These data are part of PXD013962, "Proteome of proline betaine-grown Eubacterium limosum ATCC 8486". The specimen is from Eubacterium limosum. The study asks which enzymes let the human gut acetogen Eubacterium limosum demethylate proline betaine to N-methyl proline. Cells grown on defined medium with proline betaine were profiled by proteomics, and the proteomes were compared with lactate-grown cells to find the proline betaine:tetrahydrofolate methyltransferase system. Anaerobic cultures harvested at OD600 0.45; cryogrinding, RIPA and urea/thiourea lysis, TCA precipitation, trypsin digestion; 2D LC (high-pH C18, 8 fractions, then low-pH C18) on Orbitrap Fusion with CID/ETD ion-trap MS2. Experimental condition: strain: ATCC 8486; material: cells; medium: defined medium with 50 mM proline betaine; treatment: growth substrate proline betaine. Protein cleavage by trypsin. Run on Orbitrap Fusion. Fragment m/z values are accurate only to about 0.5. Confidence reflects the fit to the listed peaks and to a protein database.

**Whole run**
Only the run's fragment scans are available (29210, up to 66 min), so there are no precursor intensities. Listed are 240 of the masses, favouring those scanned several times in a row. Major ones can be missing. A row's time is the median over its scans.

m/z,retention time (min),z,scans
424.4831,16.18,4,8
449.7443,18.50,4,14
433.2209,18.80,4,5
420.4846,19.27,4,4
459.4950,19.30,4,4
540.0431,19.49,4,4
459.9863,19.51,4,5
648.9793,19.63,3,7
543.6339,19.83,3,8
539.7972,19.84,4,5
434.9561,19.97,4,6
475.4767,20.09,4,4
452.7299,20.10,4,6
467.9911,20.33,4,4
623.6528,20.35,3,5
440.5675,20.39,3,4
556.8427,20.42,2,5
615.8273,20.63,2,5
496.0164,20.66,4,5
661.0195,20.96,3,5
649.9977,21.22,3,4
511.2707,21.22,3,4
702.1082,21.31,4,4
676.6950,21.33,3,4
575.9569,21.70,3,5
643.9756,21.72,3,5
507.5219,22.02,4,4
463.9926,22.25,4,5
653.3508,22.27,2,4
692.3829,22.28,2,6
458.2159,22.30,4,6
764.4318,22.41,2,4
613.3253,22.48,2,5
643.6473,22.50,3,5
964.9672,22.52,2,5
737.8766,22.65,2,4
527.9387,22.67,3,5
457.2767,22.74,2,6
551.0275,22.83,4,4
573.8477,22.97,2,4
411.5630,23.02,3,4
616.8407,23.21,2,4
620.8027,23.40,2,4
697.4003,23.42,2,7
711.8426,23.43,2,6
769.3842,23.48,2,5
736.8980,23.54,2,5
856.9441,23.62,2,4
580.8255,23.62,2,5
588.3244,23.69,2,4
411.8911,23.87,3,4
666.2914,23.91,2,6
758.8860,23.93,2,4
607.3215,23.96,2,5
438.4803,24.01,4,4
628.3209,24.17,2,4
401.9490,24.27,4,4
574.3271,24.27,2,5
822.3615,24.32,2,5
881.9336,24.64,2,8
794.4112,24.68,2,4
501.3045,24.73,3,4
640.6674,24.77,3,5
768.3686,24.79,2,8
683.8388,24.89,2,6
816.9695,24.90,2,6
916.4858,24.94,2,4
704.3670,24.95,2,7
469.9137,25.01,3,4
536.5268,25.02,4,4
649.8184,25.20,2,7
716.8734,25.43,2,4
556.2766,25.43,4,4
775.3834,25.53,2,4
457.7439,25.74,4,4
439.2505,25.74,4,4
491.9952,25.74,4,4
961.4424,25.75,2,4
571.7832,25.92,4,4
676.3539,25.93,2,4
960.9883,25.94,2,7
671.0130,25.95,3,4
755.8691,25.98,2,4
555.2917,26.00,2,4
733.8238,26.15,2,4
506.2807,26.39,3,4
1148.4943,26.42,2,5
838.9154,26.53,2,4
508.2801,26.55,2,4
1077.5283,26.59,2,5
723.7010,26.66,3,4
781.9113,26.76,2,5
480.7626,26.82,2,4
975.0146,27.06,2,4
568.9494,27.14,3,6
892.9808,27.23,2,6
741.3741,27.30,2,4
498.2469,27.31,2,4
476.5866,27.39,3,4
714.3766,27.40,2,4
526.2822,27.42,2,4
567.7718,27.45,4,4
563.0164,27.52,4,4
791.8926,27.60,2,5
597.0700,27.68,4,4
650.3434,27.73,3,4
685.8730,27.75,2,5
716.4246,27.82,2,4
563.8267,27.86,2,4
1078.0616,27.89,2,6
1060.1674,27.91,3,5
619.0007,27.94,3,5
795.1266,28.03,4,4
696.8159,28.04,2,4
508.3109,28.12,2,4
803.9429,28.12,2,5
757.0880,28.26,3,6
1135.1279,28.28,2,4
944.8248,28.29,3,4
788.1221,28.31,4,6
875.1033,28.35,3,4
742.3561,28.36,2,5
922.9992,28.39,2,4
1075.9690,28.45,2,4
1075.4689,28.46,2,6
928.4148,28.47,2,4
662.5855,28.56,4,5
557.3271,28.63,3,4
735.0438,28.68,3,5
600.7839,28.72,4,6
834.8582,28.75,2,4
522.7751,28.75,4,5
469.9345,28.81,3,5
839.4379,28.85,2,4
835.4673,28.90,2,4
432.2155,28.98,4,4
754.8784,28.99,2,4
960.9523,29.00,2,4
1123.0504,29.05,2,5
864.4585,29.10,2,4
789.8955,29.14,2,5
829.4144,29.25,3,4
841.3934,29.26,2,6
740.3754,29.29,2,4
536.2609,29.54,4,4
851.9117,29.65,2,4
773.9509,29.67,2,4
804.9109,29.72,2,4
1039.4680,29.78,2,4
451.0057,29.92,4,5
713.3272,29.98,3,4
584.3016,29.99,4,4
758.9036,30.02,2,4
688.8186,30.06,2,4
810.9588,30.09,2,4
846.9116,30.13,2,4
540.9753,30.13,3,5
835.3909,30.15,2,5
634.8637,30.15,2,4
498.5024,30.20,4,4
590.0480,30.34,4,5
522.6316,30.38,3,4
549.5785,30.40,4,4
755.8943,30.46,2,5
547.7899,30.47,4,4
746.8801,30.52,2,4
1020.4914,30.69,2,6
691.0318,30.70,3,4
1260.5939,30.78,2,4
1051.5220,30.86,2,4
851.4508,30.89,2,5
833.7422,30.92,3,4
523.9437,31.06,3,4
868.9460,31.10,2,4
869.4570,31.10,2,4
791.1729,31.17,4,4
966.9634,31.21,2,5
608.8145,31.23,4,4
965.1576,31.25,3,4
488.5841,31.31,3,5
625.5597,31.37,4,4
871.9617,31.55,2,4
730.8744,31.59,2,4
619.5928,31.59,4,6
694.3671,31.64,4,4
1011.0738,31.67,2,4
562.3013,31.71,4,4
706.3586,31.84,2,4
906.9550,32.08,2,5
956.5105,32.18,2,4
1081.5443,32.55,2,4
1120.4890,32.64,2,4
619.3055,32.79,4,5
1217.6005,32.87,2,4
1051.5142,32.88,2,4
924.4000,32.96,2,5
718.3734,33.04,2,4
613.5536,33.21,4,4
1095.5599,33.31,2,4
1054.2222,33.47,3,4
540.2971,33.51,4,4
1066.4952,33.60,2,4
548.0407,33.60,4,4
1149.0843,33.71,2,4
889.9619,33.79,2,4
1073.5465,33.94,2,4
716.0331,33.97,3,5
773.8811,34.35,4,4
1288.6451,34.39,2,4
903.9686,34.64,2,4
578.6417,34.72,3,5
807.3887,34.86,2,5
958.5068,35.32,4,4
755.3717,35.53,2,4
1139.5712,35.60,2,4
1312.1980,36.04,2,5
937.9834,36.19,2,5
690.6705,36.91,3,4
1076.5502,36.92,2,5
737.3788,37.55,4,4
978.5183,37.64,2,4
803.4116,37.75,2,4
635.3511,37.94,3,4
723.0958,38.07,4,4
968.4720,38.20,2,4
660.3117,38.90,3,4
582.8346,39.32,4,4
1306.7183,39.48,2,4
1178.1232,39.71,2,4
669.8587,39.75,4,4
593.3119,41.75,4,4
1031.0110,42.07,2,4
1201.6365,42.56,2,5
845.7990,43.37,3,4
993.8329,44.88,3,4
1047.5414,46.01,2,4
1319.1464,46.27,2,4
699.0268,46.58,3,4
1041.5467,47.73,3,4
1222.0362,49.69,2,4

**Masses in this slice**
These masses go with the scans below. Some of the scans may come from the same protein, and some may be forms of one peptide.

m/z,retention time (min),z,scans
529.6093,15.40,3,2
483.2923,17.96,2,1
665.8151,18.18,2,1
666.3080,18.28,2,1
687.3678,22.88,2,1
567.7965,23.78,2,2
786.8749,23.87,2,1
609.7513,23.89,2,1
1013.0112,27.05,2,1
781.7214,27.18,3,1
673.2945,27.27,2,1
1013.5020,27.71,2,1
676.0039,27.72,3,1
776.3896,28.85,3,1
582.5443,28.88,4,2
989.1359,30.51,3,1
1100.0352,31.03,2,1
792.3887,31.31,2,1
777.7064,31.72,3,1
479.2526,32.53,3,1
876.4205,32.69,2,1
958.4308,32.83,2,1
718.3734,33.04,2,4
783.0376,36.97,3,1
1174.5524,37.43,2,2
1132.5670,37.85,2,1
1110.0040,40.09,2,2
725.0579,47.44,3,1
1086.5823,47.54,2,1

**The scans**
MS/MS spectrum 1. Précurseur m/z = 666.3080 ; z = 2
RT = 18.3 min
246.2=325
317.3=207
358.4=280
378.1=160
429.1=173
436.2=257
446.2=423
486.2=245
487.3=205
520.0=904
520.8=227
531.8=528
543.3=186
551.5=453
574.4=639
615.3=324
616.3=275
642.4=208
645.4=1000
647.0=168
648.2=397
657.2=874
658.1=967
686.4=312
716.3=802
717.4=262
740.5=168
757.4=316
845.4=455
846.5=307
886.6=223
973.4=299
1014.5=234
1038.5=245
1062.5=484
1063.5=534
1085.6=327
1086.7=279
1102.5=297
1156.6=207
Peak identities:
645.4  y6
657.2  precursor-H2O(2+)
716.3  y7
574.4  y5
845.4  y8
446.2  y4
1085.6  b10
246.2  y2
615.3  b5
757.4  b7
686.4  b6
846.5  y8 M+1
973.4  y9
1102.5  y10
358.4  b3
1086.7  b10 M+1
717.4  y7 M+1
486.2  b4
1014.5  b9
1156.6  b11
317.3  y3
Best hit: VEEQEAAQEAAR at M+1 (confidence 0.90)
From: Uncharacterized protein (PTZ04_13840, A0ABT5UTR7)

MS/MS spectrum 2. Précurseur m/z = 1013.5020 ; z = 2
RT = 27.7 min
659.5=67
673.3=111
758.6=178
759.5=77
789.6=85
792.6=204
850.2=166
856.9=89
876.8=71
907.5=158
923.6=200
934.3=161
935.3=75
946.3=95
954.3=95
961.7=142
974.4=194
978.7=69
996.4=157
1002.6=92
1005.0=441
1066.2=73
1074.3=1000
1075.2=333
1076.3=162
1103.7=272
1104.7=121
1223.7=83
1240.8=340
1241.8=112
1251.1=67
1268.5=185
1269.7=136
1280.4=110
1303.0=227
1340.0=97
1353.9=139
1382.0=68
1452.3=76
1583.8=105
Peak identities:
1005.0  precursor-H2O(2+)
1240.8  y12
1103.7  y11
792.6  y15(2+)
923.6  b8
1268.5  b11
758.6  y8
850.2  y16(2+)
907.5  y17(2+)
1353.9  y13
1269.7  b11 M+1
1104.7  y11 M+1
1241.8  y12 M+1
673.3  b6
1583.8  y15
1002.6  y10
1223.7  y12-NH3
759.5  y8 M+1
659.5  y7
Best hit: VIDDN(+0.98)DIHTEDVGVGSIVK (confidence 0.95)
From: Transcription elongation factor GreA (greA, A0AAC9QTA2)

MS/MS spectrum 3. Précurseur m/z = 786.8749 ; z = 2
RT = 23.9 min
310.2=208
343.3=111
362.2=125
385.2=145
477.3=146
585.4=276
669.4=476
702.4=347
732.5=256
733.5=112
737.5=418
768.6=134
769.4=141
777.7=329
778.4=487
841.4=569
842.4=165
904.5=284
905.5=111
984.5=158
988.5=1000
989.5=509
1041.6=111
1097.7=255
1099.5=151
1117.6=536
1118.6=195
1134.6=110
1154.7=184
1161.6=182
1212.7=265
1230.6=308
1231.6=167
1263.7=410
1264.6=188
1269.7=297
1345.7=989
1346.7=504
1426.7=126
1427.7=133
Peak identities:
988.5  y8
1345.7  y11
841.4  y7
1117.6  y9
989.5  y8 M+1
1346.7  y11 M+1
669.4  y5
737.5  y12(2+)
1263.7  b11
777.7  precursor-H2O(2+)
1230.6  y10
904.5  b8
585.4  b5
1212.7  y10-H2O
732.5  b6
310.2  y2
1118.6  y9 M+1
1264.6  b11 M+1
1231.6  y10 M+1
842.4  y7 M+1
1099.5  y9-H2O
1427.7  b12 M+1
1426.7  b12
733.5  b6 M+1
343.3  b3
905.5  b8 M+1
1134.6  b10
Best hit: VKDLEFGDTEEYK (confidence 0.99)
From: Transcription elongation factor GreA (greA, A0AAC9QTA2)

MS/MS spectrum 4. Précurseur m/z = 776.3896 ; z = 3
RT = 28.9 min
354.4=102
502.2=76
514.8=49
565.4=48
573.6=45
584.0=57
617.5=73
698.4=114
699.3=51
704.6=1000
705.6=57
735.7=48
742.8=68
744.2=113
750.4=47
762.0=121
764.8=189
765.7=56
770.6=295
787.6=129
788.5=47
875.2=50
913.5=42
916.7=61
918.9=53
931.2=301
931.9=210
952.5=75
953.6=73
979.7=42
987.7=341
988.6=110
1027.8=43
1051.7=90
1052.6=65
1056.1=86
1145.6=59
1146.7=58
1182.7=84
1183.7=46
Peak identities:
704.6  y18(3+)
987.7  y17(2+)
931.2  y16(2+)
787.6  y7
762.0  b13-H2O(2+)
354.4  b3
1051.7  b9
1056.1  y18(2+)
1182.7  b10
502.2  y4
952.5  b8
617.5  y5
1052.6  b9 M+1
916.7  y8
1145.6  y10
788.5  y7 M+1
1183.7  b10 M+1
573.6  y10(2+)
913.5  b16(2+)
Best hit: TDHLNEELVMTQEGLDNLKK (confidence 0.99)
From: Transcription elongation factor GreA (greA, A0AAC9QTA2)

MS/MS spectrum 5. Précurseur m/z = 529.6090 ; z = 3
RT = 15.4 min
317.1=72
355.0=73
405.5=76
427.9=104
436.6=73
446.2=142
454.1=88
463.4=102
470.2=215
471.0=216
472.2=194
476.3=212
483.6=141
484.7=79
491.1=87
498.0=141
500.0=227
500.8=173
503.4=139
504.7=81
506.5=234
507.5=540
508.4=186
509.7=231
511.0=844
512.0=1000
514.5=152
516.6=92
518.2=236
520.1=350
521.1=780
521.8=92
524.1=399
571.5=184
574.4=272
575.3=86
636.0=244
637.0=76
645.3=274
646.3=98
Peak identities:
507.5  b9(2+)
645.3  y6
574.4  y5
636.0  b11(2+)
571.5  b10(2+)
446.2  y4
646.3  y6 M+1
575.3  y5 M+1
436.6  b7(2+)
317.1  y3
Best hit: KKVEEQEAAQEAAR (confidence 0.90)
From: Uncharacterized protein (PTZ04_13840, A0ABT5UTR7)

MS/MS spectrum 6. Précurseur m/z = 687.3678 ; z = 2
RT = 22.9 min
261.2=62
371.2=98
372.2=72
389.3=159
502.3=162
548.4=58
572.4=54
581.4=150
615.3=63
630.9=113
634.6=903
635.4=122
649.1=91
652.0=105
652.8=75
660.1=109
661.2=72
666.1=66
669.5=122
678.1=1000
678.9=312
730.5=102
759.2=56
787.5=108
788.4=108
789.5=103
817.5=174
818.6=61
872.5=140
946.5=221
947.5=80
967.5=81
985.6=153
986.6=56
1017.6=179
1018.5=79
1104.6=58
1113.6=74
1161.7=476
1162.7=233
Peak identities:
678.1  precursor-H2O(2+)
1161.7  y11
1162.7  y11 M+1
946.5  y8
1017.6  y9
817.5  y7
502.3  y4
389.3  y3
985.6  b10
581.4  y11(2+)
872.5  b9
630.9  y12(2+)
730.5  y6
371.2  y3-H2O
947.5  y8 M+1
1018.5  y9 M+1
1113.6  b11
615.3  y5
261.2  y2
818.6  y7 M+1
1104.6  y10
986.6  b10 M+1
572.4  y11-H2O(2+)
Best hit: IVGSAESDIIQNK (confidence 0.99)
From: Transcription elongation factor GreA (greA, A0AAC9QTA2)

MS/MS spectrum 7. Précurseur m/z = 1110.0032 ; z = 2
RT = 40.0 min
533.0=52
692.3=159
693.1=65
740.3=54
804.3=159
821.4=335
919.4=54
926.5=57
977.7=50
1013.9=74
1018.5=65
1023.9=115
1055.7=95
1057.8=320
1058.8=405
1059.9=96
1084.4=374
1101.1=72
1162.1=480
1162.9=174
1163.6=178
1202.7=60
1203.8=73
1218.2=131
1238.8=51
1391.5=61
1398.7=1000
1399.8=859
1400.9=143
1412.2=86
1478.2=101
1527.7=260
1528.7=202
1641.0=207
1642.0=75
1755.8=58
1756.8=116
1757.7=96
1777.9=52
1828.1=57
Peak identities:
1398.7  y12
1399.8  y12 M+1
821.4  b7
1527.7  y13
1641.0  y14
1528.7  y13 M+1
692.3  b6
804.3  b7-NH3
1055.7  y9
1642.0  y14 M+1
1101.1  precursor-H2O(2+)
693.1  b6 M+1
1202.7  y10
1755.8  y15
926.5  y8
Best hit: NDYADLEPVFEALSEEYSK (confidence 0.90)
From: Hpt domain-containing protein (B2M23_07660, A0AAC9QTJ9)

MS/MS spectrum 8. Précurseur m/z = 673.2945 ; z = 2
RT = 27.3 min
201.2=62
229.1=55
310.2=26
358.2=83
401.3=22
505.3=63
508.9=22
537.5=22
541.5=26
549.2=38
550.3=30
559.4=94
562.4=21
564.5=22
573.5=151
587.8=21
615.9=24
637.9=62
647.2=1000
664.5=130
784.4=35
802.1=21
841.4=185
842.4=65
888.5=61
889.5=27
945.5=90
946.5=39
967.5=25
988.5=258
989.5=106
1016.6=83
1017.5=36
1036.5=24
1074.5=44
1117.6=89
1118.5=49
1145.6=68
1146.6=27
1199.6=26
Relative to scan 3, the neutral mass is about 227.16 Da lighter. Shared peaks include that scan's y2, y7, y8 and y9. Moved by the same mass: that scan's b5 to 358.2 (b3 here), b6 to 505.3 (b4 here), b11 to 1036.5 (b9 here), b12 to 1199.6 (b10 here).
Peak identities:
988.5  y8
841.4  y7
664.5  precursor-H2O(2+)
989.5  y8 M+1
559.4  y9(2+)
1117.6  y9
358.2  b3
842.4  y7 M+1
505.3  b4
201.2  a2
229.1  b2
1118.5  y9 M+1
784.4  y6
1199.6  b10
310.2  y2
1036.5  b9
615.9  y10(2+)
562.4  b5
Best hit: DLEFGDTEEYK (confidence 0.99)
From: Transcription elongation factor GreA (greA, A0AAC9QTA2)

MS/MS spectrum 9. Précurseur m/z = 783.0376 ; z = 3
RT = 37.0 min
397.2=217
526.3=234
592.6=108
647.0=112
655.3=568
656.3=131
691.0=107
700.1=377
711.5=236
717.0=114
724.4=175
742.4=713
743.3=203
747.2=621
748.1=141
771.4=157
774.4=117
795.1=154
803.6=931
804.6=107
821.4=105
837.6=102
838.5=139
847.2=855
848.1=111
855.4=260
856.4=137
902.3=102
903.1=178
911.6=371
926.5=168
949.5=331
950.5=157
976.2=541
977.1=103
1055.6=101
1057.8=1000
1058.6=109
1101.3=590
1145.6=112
Against scan 7, the neutral mass is about 128.10 Da heavier. Shared peaks include scan 7's y8 and y9. Moved by the same mass: that scan's b7 to 949.5 (b8 here).
Peak identities:
1057.8  b18(2+)
803.6  b14(2+)
847.2  b15(2+)
742.4  y6
747.2  b13(2+)
1101.3  b19(2+)
655.3  y5
976.2  b17(2+)
700.1  y12(2+)
911.6  b16(2+)
949.5  b8
855.4  y7
711.5  b12(2+)
526.3  y4
397.2  y3
743.3  y6 M+1
724.4  y6-H2O
926.5  y8
950.5  b8 M+1
856.4  y7 M+1
656.3  y5 M+1
647.0  b11(2+)
1145.6  b10
691.0  y12-H2O(2+)
1055.6  y9
Best hit: KNDYADLEPVFEALSEEYSK (confidence 0.99)
From: Hpt domain-containing protein (B2M23_07660, A0AAC9QTJ9)

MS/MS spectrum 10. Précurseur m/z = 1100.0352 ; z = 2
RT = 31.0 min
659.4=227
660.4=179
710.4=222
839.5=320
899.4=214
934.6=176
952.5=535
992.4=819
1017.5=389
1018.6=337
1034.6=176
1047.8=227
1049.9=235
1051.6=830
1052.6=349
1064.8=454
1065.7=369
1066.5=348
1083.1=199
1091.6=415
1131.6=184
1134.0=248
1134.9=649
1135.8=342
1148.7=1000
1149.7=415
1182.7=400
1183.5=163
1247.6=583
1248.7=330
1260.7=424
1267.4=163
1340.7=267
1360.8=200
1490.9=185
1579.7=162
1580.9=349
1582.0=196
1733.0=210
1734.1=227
Relative to scan 4, this peptide measures about 128.09 Da lighter. The peaks in common include scan 4's b8, b9 and b10. Moved by the same mass, divided by the ion's charge: scan 4's y7 to 659.4 (y6 here), y10 to 1017.5 (y9 here), y18(2+) to 992.4 (y17(2+) here).
Peak identities:
1148.7  y10
1051.6  b9
992.4  y17(2+)
1247.6  y11
952.5  b8
1149.7  y10 M+1
1182.7  b10
1017.5  y9
1052.6  b9 M+1
1248.7  y11 M+1
839.5  b7
1049.9  y18(2+)
1734.1  y15 M+1
659.4  y6
710.4  b6
1733.0  y15
1360.8  y12
1131.6  y10-NH3
1034.6  b9-NH3
934.6  b8-H2O
1183.5  b10 M+1
1579.7  b14-H2O
Best hit: TDHLNEELVMTQEGLDNLK (confidence 0.99)
From: Transcription elongation factor GreA (greA, A0AAC9QTA2)

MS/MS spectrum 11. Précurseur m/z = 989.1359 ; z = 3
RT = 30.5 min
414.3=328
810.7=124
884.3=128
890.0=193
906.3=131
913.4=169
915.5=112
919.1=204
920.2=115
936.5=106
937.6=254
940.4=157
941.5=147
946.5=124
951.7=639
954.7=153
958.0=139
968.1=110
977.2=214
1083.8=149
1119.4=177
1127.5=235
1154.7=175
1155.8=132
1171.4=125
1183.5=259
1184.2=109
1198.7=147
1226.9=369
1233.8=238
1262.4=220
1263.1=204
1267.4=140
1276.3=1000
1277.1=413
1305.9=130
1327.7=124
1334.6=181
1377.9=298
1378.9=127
Peak identities:
1276.3  b24(2+)
1226.9  b23(2+)
414.3  y4
1377.9  y26(2+)
1183.5  y21(2+)
1233.8  y22(2+)
1127.5  y9
1262.4  y23(2+)
919.1  y26(3+) or b19(2+)
890.0  y25(3+)
1334.6  y25(2+)
1119.4  y19(2+)
1154.7  y20(2+)
940.4  b27(3+)
1083.8  y18(2+)
1198.7  y10
1305.9  y24(2+)
1327.7  y11
915.5  y15(2+)
Best hit: LPSGSGTGAAAQHC(+57.02)QTLEAWMC(+57.02)HVPGLK at M+1 (confidence 0.75); LPSGSGTGAAAQ(+0.98)HC(+57.02)QTLEAWMC(+57.02)HVPGLK (confidence 0.15); LPSGSGTGAAAQHC(+57.02)Q(+0.98)TLEAWMC(+57.02)HVPGLK (confidence 0.05)
Either deamidation, or the instrument picked a heavier isotope.
From: Alpha-ketoacid dehydrogenase subunit beta (B2M23_13205, A0AAC9W409)

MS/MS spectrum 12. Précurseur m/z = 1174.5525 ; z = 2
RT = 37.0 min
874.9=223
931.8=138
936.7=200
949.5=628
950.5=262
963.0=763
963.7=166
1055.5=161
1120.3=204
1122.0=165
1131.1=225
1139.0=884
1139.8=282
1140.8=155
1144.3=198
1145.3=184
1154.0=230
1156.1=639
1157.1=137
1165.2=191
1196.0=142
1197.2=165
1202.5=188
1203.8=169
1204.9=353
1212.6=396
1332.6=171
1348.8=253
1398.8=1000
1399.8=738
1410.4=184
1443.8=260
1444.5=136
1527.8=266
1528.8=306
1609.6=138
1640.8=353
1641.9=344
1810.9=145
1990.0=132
Peak identities:
1398.8  y12
1399.8  y12 M+1
949.5  b8
1640.8  y14
1641.9  y14 M+1
1528.8  y13 M+1
1527.8  y13
950.5  b8 M+1
1165.2  precursor-H2O(2+)
1202.5  y10
1055.5  y9
1990.0  y17
Best hit: KNDYADLEPVFEALSEEYSK at M+1 (confidence 0.90)
From: Hpt domain-containing protein (B2M23_07660, A0AAC9QTJ9)

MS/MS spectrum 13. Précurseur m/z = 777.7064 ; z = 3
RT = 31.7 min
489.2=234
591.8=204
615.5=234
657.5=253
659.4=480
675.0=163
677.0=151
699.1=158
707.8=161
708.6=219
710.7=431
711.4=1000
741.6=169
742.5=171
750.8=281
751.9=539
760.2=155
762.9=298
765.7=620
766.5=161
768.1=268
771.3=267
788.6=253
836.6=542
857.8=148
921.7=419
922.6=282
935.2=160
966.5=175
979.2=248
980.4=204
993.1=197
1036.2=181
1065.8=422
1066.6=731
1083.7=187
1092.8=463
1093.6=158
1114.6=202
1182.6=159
Peak identities:
836.6  b14(2+)
659.4  y6
1092.8  b19(2+)
921.7  b16(2+)
762.9  b13-H2O(2+)
657.5  b11(2+)
788.6  y7
979.2  b17(2+)
489.2  y4
591.8  b10(2+)
1083.7  b9 or b19-H2O(2+)
1036.2  b18(2+)
707.8  b12(2+)
1182.6  b10
699.1  b12-H2O(2+)
Best hit: MTDHLNEELVMTQEGLDNLK at M+1 (confidence 0.99)
From: Transcription elongation factor GreA (greA, A0AAC9QTA2)

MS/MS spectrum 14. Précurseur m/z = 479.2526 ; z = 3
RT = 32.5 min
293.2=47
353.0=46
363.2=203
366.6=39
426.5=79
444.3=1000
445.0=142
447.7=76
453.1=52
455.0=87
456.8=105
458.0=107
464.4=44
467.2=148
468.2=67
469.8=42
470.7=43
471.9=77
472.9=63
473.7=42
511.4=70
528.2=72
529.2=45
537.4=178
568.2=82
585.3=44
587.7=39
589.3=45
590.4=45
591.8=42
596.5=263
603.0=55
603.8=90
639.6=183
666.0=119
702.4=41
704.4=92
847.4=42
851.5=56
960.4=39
Peak identities:
363.2  y3
639.6  y12(2+)
537.4  b11(2+)
704.4  y6
603.8  y11(2+)
455.0  y8(2+)
568.2  y10(2+)
426.5  y7(2+)
528.2  b6
851.5  y7
293.2  b7(2+)
589.3  y5
585.3  b7
847.4  b9
960.4  b10
Best hit: GTAANLGFDLLSEK (confidence 0.99)
From: Hpt domain-containing protein (B2M23_07660, A0AAC9QTJ9)

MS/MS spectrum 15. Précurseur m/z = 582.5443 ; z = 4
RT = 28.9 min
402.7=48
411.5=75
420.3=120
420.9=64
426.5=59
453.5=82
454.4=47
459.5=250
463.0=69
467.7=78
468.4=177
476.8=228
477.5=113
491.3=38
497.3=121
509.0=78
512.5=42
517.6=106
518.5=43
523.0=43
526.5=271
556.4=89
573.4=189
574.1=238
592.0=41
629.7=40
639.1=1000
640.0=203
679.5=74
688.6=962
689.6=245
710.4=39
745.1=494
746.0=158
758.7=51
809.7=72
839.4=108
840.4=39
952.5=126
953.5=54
Against scan 10, this peptide measures about 128.09 Da heavier. Shared peaks include that scan's b6, b7 and b8.
Peak identities:
639.1  y11(2+)
688.6  y12(2+)
745.1  y13(2+)
526.5  b9(2+)
476.8  b8(2+)
573.4  y10(2+)
952.5  b8
497.3  y13(3+)
420.3  b7(2+)
839.4  b7
809.7  y14(2+)
953.5  b8 M+1
523.0  y9(2+)
592.0  b10(2+)
840.4  b7 M+1
710.4  b6
Best hit: TDHLNEELVMTQEGLDNLKK (confidence 0.90)
From: Transcription elongation factor GreA (greA, A0AAC9QTA2)

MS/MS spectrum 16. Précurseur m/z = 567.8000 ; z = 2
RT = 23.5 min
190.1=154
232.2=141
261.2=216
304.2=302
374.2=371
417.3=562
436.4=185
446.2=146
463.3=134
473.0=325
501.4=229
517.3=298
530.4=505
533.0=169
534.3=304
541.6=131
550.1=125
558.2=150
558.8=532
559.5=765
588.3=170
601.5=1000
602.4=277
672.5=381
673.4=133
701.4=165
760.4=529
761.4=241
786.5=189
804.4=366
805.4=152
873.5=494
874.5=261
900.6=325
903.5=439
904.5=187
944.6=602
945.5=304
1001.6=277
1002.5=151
Peak identities:
601.5  y5
417.3  y3
558.8  precursor-H2O(2+)
530.4  y4
672.5  y6
900.6  y8
534.3  b5
304.2  y2
517.3  b5-NH3
602.4  y5 M+1
786.5  y7
588.3  b6-NH3
701.4  b7-NH3
446.2  b4-NH3
463.3  b4
673.4  y6 M+1
Best hit: FSNNAALLER (confidence 0.99)
From: Hpt domain-containing protein (B2M23_07660, A0AAC9QTJ9)

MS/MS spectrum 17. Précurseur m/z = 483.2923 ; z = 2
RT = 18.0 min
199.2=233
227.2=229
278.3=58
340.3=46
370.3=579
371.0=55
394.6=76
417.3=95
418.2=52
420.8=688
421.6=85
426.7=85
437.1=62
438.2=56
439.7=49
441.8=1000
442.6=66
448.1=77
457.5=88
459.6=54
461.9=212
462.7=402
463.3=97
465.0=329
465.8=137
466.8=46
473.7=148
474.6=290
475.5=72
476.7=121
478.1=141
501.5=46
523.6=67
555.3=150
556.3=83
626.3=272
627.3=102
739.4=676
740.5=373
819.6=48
Peak identities:
739.4  y7
370.3  y7(2+)
740.5  y7 M+1
474.6  precursor-H2O(2+)
626.3  y6
199.2  a2
227.2  b2
555.3  y5
627.3  y6 M+1
426.7  y8(2+)
278.3  y5(2+)
819.6  b8
340.3  b3
Best hit: LIIAHEAAK (confidence 0.99)
From: Alpha-ketoacid dehydrogenase subunit beta (B2M23_13205, A0AAC9W409)

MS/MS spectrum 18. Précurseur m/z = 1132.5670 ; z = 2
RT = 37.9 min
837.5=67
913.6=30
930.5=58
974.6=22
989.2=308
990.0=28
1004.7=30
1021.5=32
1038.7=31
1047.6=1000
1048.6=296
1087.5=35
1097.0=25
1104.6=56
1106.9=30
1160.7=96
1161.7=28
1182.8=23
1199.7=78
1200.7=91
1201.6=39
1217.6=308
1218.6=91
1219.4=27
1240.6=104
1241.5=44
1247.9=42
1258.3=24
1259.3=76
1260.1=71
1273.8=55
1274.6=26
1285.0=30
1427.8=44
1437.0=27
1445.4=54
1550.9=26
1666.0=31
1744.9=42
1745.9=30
Peak identities:
1047.6  y9
989.2  y17(2+)
1217.6  b11
1048.6  y9 M+1
1160.7  y10
1200.7  b11-NH3
1218.6  b11 M+1
1199.7  b11-H2O
837.5  y7
1104.6  b10
1273.8  y11
1427.8  b13
1201.6  b11-NH3 M+1
1087.5  b10-NH3
1666.0  y14
1038.7  y18(2+)
1161.7  y10 M+1
1437.0  y12
1274.6  y11 M+1
1550.9  y13
974.6  b9-NH3
Best hit: GMVPVDDNYLIPIGETFVER (confidence 0.90)
From: Alpha-ketoacid dehydrogenase subunit beta (B2M23_13205, A0AAC9W409)

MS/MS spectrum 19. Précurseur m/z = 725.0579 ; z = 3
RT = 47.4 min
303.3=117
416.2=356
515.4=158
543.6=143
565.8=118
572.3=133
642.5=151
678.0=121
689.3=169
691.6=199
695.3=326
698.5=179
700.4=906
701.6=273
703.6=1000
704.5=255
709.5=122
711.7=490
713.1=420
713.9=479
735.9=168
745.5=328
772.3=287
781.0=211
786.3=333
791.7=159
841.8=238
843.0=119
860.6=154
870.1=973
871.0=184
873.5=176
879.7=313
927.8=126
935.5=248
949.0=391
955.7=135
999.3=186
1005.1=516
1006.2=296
Peak identities:
870.1  b17-H2O(2+)
416.2  y3
786.3  y15(2+)
745.5  y6
772.3  b7
935.5  b18(2+)
515.4  y4
543.6  b11(2+) or y9(2+)
572.3  y10(2+)
303.3  y2
Best hit: MDILEGLGSIGIDLETVLQR at M+1 (confidence 0.90)
From: Hpt domain-containing protein (B2M23_07660, A0AAC9QTJ9)

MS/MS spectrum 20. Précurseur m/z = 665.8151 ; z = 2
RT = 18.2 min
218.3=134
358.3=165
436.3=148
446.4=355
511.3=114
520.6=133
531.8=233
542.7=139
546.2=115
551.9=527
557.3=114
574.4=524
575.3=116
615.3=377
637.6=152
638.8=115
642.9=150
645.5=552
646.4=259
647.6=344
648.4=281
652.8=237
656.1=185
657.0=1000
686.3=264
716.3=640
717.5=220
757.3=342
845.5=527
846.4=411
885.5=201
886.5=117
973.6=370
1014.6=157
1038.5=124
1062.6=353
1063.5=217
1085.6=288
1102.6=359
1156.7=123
Relative to scan 5, the neutral mass is about 256.19 Da lighter. Shared peaks include that scan's y4, y5 and y6.
Peak identities:
657.0  precursor-H2O(2+)
716.3  y7
645.5  y6
845.5  y8
551.9  y10(2+)
574.4  y5
615.3  b5
973.6  y9
1102.6  y10
446.4  y4
757.3  b7
1085.6  b10
686.3  b6
646.4  y6 M+1
717.5  y7 M+1
885.5  b8
358.3  b3
1014.6  b9
1156.7  b11
886.5  b8 M+1
575.3  y5 M+1
557.3  y5-NH3
Best hit: VEEQEAAQEAAR (confidence 0.99)
From: Uncharacterized protein (PTZ04_13840, A0ABT5UTR7)

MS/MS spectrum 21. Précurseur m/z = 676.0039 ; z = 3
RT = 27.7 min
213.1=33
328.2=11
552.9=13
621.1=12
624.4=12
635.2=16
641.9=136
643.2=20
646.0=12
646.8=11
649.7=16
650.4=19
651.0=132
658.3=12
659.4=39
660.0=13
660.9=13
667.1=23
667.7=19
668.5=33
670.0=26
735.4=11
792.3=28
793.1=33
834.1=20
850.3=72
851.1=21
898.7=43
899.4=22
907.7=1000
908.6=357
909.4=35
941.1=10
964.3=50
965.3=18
Peak identities:
907.7  y17(2+)
850.3  y16(2+)
964.3  y18(2+)
659.4  y7
213.1  b2
668.5  y13-H2O(2+)
792.3  y15(2+)
670.0  precursor-H2O(3+)
Best hit: VIDDN(+0.98)DIHTEDVGVGSIVK (confidence 0.30)
From: Transcription elongation factor GreA (greA, A0AAC9QTA2), if the peptide is right

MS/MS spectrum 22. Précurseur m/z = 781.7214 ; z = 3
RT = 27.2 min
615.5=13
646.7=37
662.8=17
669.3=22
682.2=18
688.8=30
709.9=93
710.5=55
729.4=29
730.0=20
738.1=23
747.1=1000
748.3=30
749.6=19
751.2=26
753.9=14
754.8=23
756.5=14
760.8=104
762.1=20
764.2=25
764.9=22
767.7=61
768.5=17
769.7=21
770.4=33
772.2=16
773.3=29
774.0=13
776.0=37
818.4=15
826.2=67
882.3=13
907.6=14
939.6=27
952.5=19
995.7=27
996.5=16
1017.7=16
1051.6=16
Peak identities:
709.9  y18(3+)
646.7  y11(2+)
Best hit: TDHLNEELVM(+15.99)TQEGLDNLKK (confidence 0.90)
From: Transcription elongation factor GreA (greA, A0AAC9QTA2)

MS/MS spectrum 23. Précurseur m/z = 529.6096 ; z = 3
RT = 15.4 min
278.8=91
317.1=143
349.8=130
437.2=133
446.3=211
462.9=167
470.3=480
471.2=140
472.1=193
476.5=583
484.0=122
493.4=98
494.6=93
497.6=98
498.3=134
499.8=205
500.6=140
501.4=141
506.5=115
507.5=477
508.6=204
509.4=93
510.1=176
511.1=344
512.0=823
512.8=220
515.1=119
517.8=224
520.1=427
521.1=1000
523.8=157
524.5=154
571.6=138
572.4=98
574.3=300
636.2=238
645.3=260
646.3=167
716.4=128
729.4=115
The same precursor as scan 5 and at about the same time. Shared peaks include scan 5's b9(2+), b10(2+), y3, y4, y5 and y6.
Peak identities:
507.5  b9(2+)
574.3  y5
645.3  y6
446.3  y4
523.8  precursor-H2O(3+)
317.1  y3
571.6  b10(2+)
716.4  y7
Best hit: KKVEEQEAAQEAAR (confidence 0.90)
From: Uncharacterized protein (PTZ04_13840, A0ABT5UTR7)

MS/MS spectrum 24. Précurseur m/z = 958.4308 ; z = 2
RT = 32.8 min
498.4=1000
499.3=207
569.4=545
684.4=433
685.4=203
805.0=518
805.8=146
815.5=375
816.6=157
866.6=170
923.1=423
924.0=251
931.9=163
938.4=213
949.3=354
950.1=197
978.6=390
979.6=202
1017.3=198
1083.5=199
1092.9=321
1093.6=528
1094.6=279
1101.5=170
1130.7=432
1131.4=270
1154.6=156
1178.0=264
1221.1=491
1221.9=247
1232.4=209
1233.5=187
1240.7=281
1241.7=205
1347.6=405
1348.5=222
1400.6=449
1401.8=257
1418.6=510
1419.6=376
Peak identities:
498.4  y4
569.4  y5
1093.6  y9
1418.6  b12
1400.6  y11
684.4  y6
1347.6  b11
978.6  y8
1419.6  b12 M+1
815.5  y7
949.3  precursor-H2O(2+)
1240.7  y10
1094.6  y9 M+1
1401.8  y11 M+1
1348.5  b11 M+1
938.4  b8
1232.4  b10
499.3  y4 M+1
1241.7  y10 M+1
685.4  y6 M+1
979.6  y8 M+1
1083.5  b9-H2O
1233.5  b10 M+1
1101.5  b9
866.6  y14(2+)
816.6  y7 M+1
Best hit: IAESDC(+57.02)FDYMDAPIIR (confidence 0.99)
From: Alpha-ketoacid dehydrogenase subunit beta (B2M23_13205, A0AAC9W409)

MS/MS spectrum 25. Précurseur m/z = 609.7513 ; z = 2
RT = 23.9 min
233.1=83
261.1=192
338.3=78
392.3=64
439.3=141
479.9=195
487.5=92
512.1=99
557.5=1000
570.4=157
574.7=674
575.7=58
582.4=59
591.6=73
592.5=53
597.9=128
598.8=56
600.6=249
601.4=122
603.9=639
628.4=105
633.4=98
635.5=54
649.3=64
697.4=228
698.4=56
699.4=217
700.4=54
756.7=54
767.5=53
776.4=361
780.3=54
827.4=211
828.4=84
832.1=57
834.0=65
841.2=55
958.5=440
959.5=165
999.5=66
Peak identities:
958.5  y7
600.6  precursor-H2O(2+)
699.4  y5
827.4  y6
479.9  y7(2+)
261.1  b2
959.5  y7 M+1
570.4  y4
439.3  y3
828.4  y6 M+1
233.1  a2
338.3  y2
649.3  b5
392.3  b3
780.3  b6
700.4  y5 M+1
Best hit: MEMQEMTYR (confidence 0.99)
From: Alpha-ketoacid dehydrogenase subunit beta (B2M23_13205, A0AAC9W409)

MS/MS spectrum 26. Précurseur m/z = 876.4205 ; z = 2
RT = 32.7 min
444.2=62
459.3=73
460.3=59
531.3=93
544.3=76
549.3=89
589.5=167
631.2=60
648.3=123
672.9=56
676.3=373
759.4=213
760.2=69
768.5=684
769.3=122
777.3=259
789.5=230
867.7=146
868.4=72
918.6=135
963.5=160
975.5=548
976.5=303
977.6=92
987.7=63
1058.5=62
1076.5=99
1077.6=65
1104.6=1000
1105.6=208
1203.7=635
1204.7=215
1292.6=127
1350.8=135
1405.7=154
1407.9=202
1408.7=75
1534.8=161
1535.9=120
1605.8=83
Peak identities:
1104.6  y10
768.5  y14(2+)
1203.7  y11
975.5  y9
676.3  y6
976.5  y9 M+1
777.3  b7
789.5  y7
1204.7  y11 M+1
759.4  b7-H2O
1105.6  y10 M+1
1407.9  y13
589.5  y5
1534.8  b14
963.5  b9
1405.7  b13
867.7  precursor-H2O(2+)
1350.8  y12
918.6  y8
1292.6  b12
648.3  b6
1076.5  b10
531.3  b5-H2O
549.3  b5
1605.8  b15
1408.7  y13 M+1
1077.6  b10 M+1
1058.5  b10-H2O
631.2  b6-NH3
Best hit: SEQGFVEGEISELEAK (confidence 0.99)
From: Transcription elongation factor GreA (greA, A0AAC9QTA2)

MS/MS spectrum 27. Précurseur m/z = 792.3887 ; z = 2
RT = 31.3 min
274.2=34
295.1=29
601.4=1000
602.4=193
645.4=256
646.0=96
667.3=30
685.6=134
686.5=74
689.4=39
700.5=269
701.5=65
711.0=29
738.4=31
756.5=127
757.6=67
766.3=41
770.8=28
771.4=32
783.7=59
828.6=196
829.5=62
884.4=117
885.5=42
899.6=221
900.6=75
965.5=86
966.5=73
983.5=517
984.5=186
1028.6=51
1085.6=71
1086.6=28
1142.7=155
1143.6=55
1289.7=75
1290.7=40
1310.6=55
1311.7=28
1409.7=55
Peak identities:
601.4  y5
983.5  b9
700.5  y6
645.4  y12(2+)
899.6  y8
828.6  y7
602.4  y5 M+1
984.5  b9 M+1
1142.7  y11
756.5  b7
884.4  b8
965.5  b9-H2O
1289.7  y12
900.6  y8 M+1
1085.6  y10
757.6  b7 M+1
701.5  y6 M+1
829.5  y7 M+1
783.7  precursor-H2O(2+)
1409.7  b13
1143.6  y11 M+1
1310.6  b12
1028.6  y9
885.5  b8 M+1
1290.7  y12 M+1
274.2  y2
738.4  b7-H2O
667.3  b6-H2O
295.1  b2
711.0  y13(2+)
1086.6  y10 M+1
1311.7  b12 M+1
Best hit: YMFGGEAQVPMVVR (confidence 0.99)
From: Alpha-ketoacid dehydrogenase subunit beta (B2M23_13205, A0AAC9W409)

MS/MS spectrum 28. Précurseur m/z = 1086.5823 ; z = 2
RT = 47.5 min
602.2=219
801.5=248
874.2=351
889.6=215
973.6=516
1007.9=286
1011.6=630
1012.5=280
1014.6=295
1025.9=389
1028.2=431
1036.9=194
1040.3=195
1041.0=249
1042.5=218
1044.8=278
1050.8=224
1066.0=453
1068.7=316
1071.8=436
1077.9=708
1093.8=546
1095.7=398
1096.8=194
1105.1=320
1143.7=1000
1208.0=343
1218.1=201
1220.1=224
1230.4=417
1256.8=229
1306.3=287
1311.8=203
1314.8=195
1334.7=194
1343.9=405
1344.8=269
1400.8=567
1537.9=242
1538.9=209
Peak identities:
1143.7  y10
1077.9  precursor-H2O(2+)
1011.6  b10-H2O
1400.8  y13
973.6  y8
1343.9  y12
1012.5  b10-H2O M+1
1344.8  y12 M+1
801.5  a8
1256.8  y11
602.2  b5
1314.8  b13
Best hit: MDILEGLGSIGIDLETVLQR (confidence 0.90)
From: Hpt domain-containing protein (B2M23_07660, A0AAC9QTJ9)

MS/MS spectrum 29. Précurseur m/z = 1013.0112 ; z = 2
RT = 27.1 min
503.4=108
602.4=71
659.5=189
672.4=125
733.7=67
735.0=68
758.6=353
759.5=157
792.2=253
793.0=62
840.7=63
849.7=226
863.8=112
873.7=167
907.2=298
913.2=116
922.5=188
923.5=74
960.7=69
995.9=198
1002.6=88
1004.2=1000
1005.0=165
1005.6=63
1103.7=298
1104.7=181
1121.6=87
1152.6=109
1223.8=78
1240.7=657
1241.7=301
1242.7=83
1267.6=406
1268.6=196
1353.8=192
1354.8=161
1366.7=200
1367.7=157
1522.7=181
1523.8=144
Relative to scan 2, the neutral mass is about 0.98 Da lighter. Recurring here: that scan's y7, y8, y10, y11, y12, y13, y15(2+) and y17(2+).
Peak identities:
1004.2  precursor-H2O(2+)
1240.7  y12
1267.6  b11
758.6  y8
1241.7  y12 M+1
907.2  y17(2+)
1103.7  y11
792.2  y15(2+)
849.7  y16(2+)
1366.7  b12
1268.6  b11 M+1
1353.8  y13
659.5  y7
922.5  b8
1522.7  b14
1104.7  y11 M+1
873.7  y9
1354.8  y13 M+1
759.5  y8 M+1
1367.7  b12 M+1
1523.8  b14 M+1
672.4  b6
1152.6  b10
503.4  y5
1002.6  y10
1223.8  y12-NH3
923.5  b8 M+1
602.4  y6
735.0  y14(2+)
1005.6  b9-H2O
Best hit: VIDDNDIHTEDVGVGSIVK (confidence 0.99)
From: Transcription elongation factor GreA (greA, A0AAC9QTA2)

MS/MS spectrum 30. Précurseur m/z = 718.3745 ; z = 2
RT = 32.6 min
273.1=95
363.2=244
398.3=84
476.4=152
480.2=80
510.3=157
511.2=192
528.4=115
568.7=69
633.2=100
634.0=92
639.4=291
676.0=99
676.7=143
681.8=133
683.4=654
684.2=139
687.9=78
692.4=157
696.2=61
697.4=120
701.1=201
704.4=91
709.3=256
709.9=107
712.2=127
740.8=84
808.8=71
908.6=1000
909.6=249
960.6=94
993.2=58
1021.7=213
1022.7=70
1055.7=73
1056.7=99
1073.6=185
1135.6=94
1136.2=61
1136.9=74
The same neutral mass as scan 14, at another charge and at about the same time. Recurring here: that scan's b6, b10, y3, y6, y10(2+) and y12(2+).
Peak identities:
908.6  y8
639.4  y12(2+)
709.3  precursor-H2O(2+)
909.6  y8 M+1
363.2  y3
1021.7  y9
511.2  b6-NH3
1073.6  b11
510.3  b6-H2O
476.4  y4
528.4  b6
1056.7  b11-NH3
960.6  b10
1135.6  y10
704.4  y6
398.3  b5-NH3
1055.7  b11-H2O
1022.7  y9 M+1
568.7  y10(2+)
Best hit: GTAANLGFDLLSEK (confidence 0.99)
From: Hpt domain-containing protein (B2M23_07660, A0AAC9QTJ9)

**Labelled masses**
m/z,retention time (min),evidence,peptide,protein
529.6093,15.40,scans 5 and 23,KKVEEQEAAQEAAR,Uncharacterized protein (A0ABT5UTR7)
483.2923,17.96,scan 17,LIIAHEAAK,Alpha-ketoacid dehydrogenase subunit beta (A0AAC9W409)
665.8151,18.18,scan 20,VEEQEAAQEAAR,Uncharacterized protein (A0ABT5UTR7)
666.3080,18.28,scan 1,VEEQEAAQEAAR at M+1,Uncharacterized protein (A0ABT5UTR7)
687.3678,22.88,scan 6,IVGSAESDIIQNK,greA
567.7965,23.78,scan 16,FSNNAALLER,Hpt domain-containing protein (A0AAC9QTJ9)
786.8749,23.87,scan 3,VKDLEFGDTEEYK,greA
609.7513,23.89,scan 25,MEMQEMTYR,Alpha-ketoacid dehydrogenase subunit beta (A0AAC9W409)
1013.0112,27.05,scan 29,VIDDNDIHTEDVGVGSIVK,greA
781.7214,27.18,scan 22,TDHLNEELVM(+15.99)TQEGLDNLKK,greA
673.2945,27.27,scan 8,DLEFGDTEEYK,greA
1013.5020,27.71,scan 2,VIDDN(+0.98)DIHTEDVGVGSIVK,greA
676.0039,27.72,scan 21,VIDDN(+0.98)DIHTEDVGVGSIVK (only a guess),"greA, if the peptide is right"
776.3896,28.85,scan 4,TDHLNEELVMTQEGLDNLKK,greA
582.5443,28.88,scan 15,TDHLNEELVMTQEGLDNLKK,greA
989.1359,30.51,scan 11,LPSGSGTGAAAQHC(+57.02)QTLEAWMC(+57.02)HVPGLK at M+1 (uncertain),Alpha-ketoacid dehydrogenase subunit beta (A0AAC9W409)
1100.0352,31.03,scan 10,TDHLNEELVMTQEGLDNLK,greA
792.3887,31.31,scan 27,YMFGGEAQVPMVVR,Alpha-ketoacid dehydrogenase subunit beta (A0AAC9W409)
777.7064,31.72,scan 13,MTDHLNEELVMTQEGLDNLK at M+1,greA
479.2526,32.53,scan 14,GTAANLGFDLLSEK,Hpt domain-containing protein (A0AAC9QTJ9)
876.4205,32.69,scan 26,SEQGFVEGEISELEAK,greA
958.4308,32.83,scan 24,IAESDC(+57.02)FDYMDAPIIR,Alpha-ketoacid dehydrogenase subunit beta (A0AAC9W409)
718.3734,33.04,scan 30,GTAANLGFDLLSEK,Hpt domain-containing protein (A0AAC9QTJ9)
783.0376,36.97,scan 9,KNDYADLEPVFEALSEEYSK,Hpt domain-containing protein (A0AAC9QTJ9)
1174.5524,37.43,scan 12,KNDYADLEPVFEALSEEYSK at M+1,Hpt domain-containing protein (A0AAC9QTJ9)
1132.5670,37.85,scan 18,GMVPVDDNYLIPIGETFVER,Alpha-ketoacid dehydrogenase subunit beta (A0AAC9W409)
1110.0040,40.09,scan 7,NDYADLEPVFEALSEEYSK,Hpt domain-containing protein (A0AAC9QTJ9)
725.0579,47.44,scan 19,MDILEGLGSIGIDLETVLQR at M+1,Hpt domain-containing protein (A0AAC9QTJ9)
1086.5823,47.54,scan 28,MDILEGLGSIGIDLETVLQR,Hpt domain-containing protein (A0AAC9QTJ9)

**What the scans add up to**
- Scans 1, 5, 20 and 23: 2 peptides of Uncharacterized protein (PTZ04_13840, A0ABT5UTR7). These scans cover residues 225-238 of its 286 residues.
- Scans 2, 3, 4, 6, 8, 10, 13, 15, 22, 26 and 29: 8 peptides of Transcription elongation factor GreA (greA, A0AAC9QTA2). These scans cover residues 1-21, 58-73 and 79-123 of its 161 residues. Scan 21 may belong here too.
- Scans 7, 9, 12, 14, 16, 19, 28 and 30: 5 peptides of Hpt domain-containing protein (B2M23_07660, A0AAC9QTJ9). These scans cover residues 1-30, 65-78 and 88-107 of its 116 residues.
- Scans 11, 17, 18, 24, 25 and 27: 6 peptides of Alpha-ketoacid dehydrogenase subunit beta (B2M23_13205, A0AAC9W409). These scans cover residues 1-9, 105-146, 183-202, 259-267 and 279-294 of its 331 residues.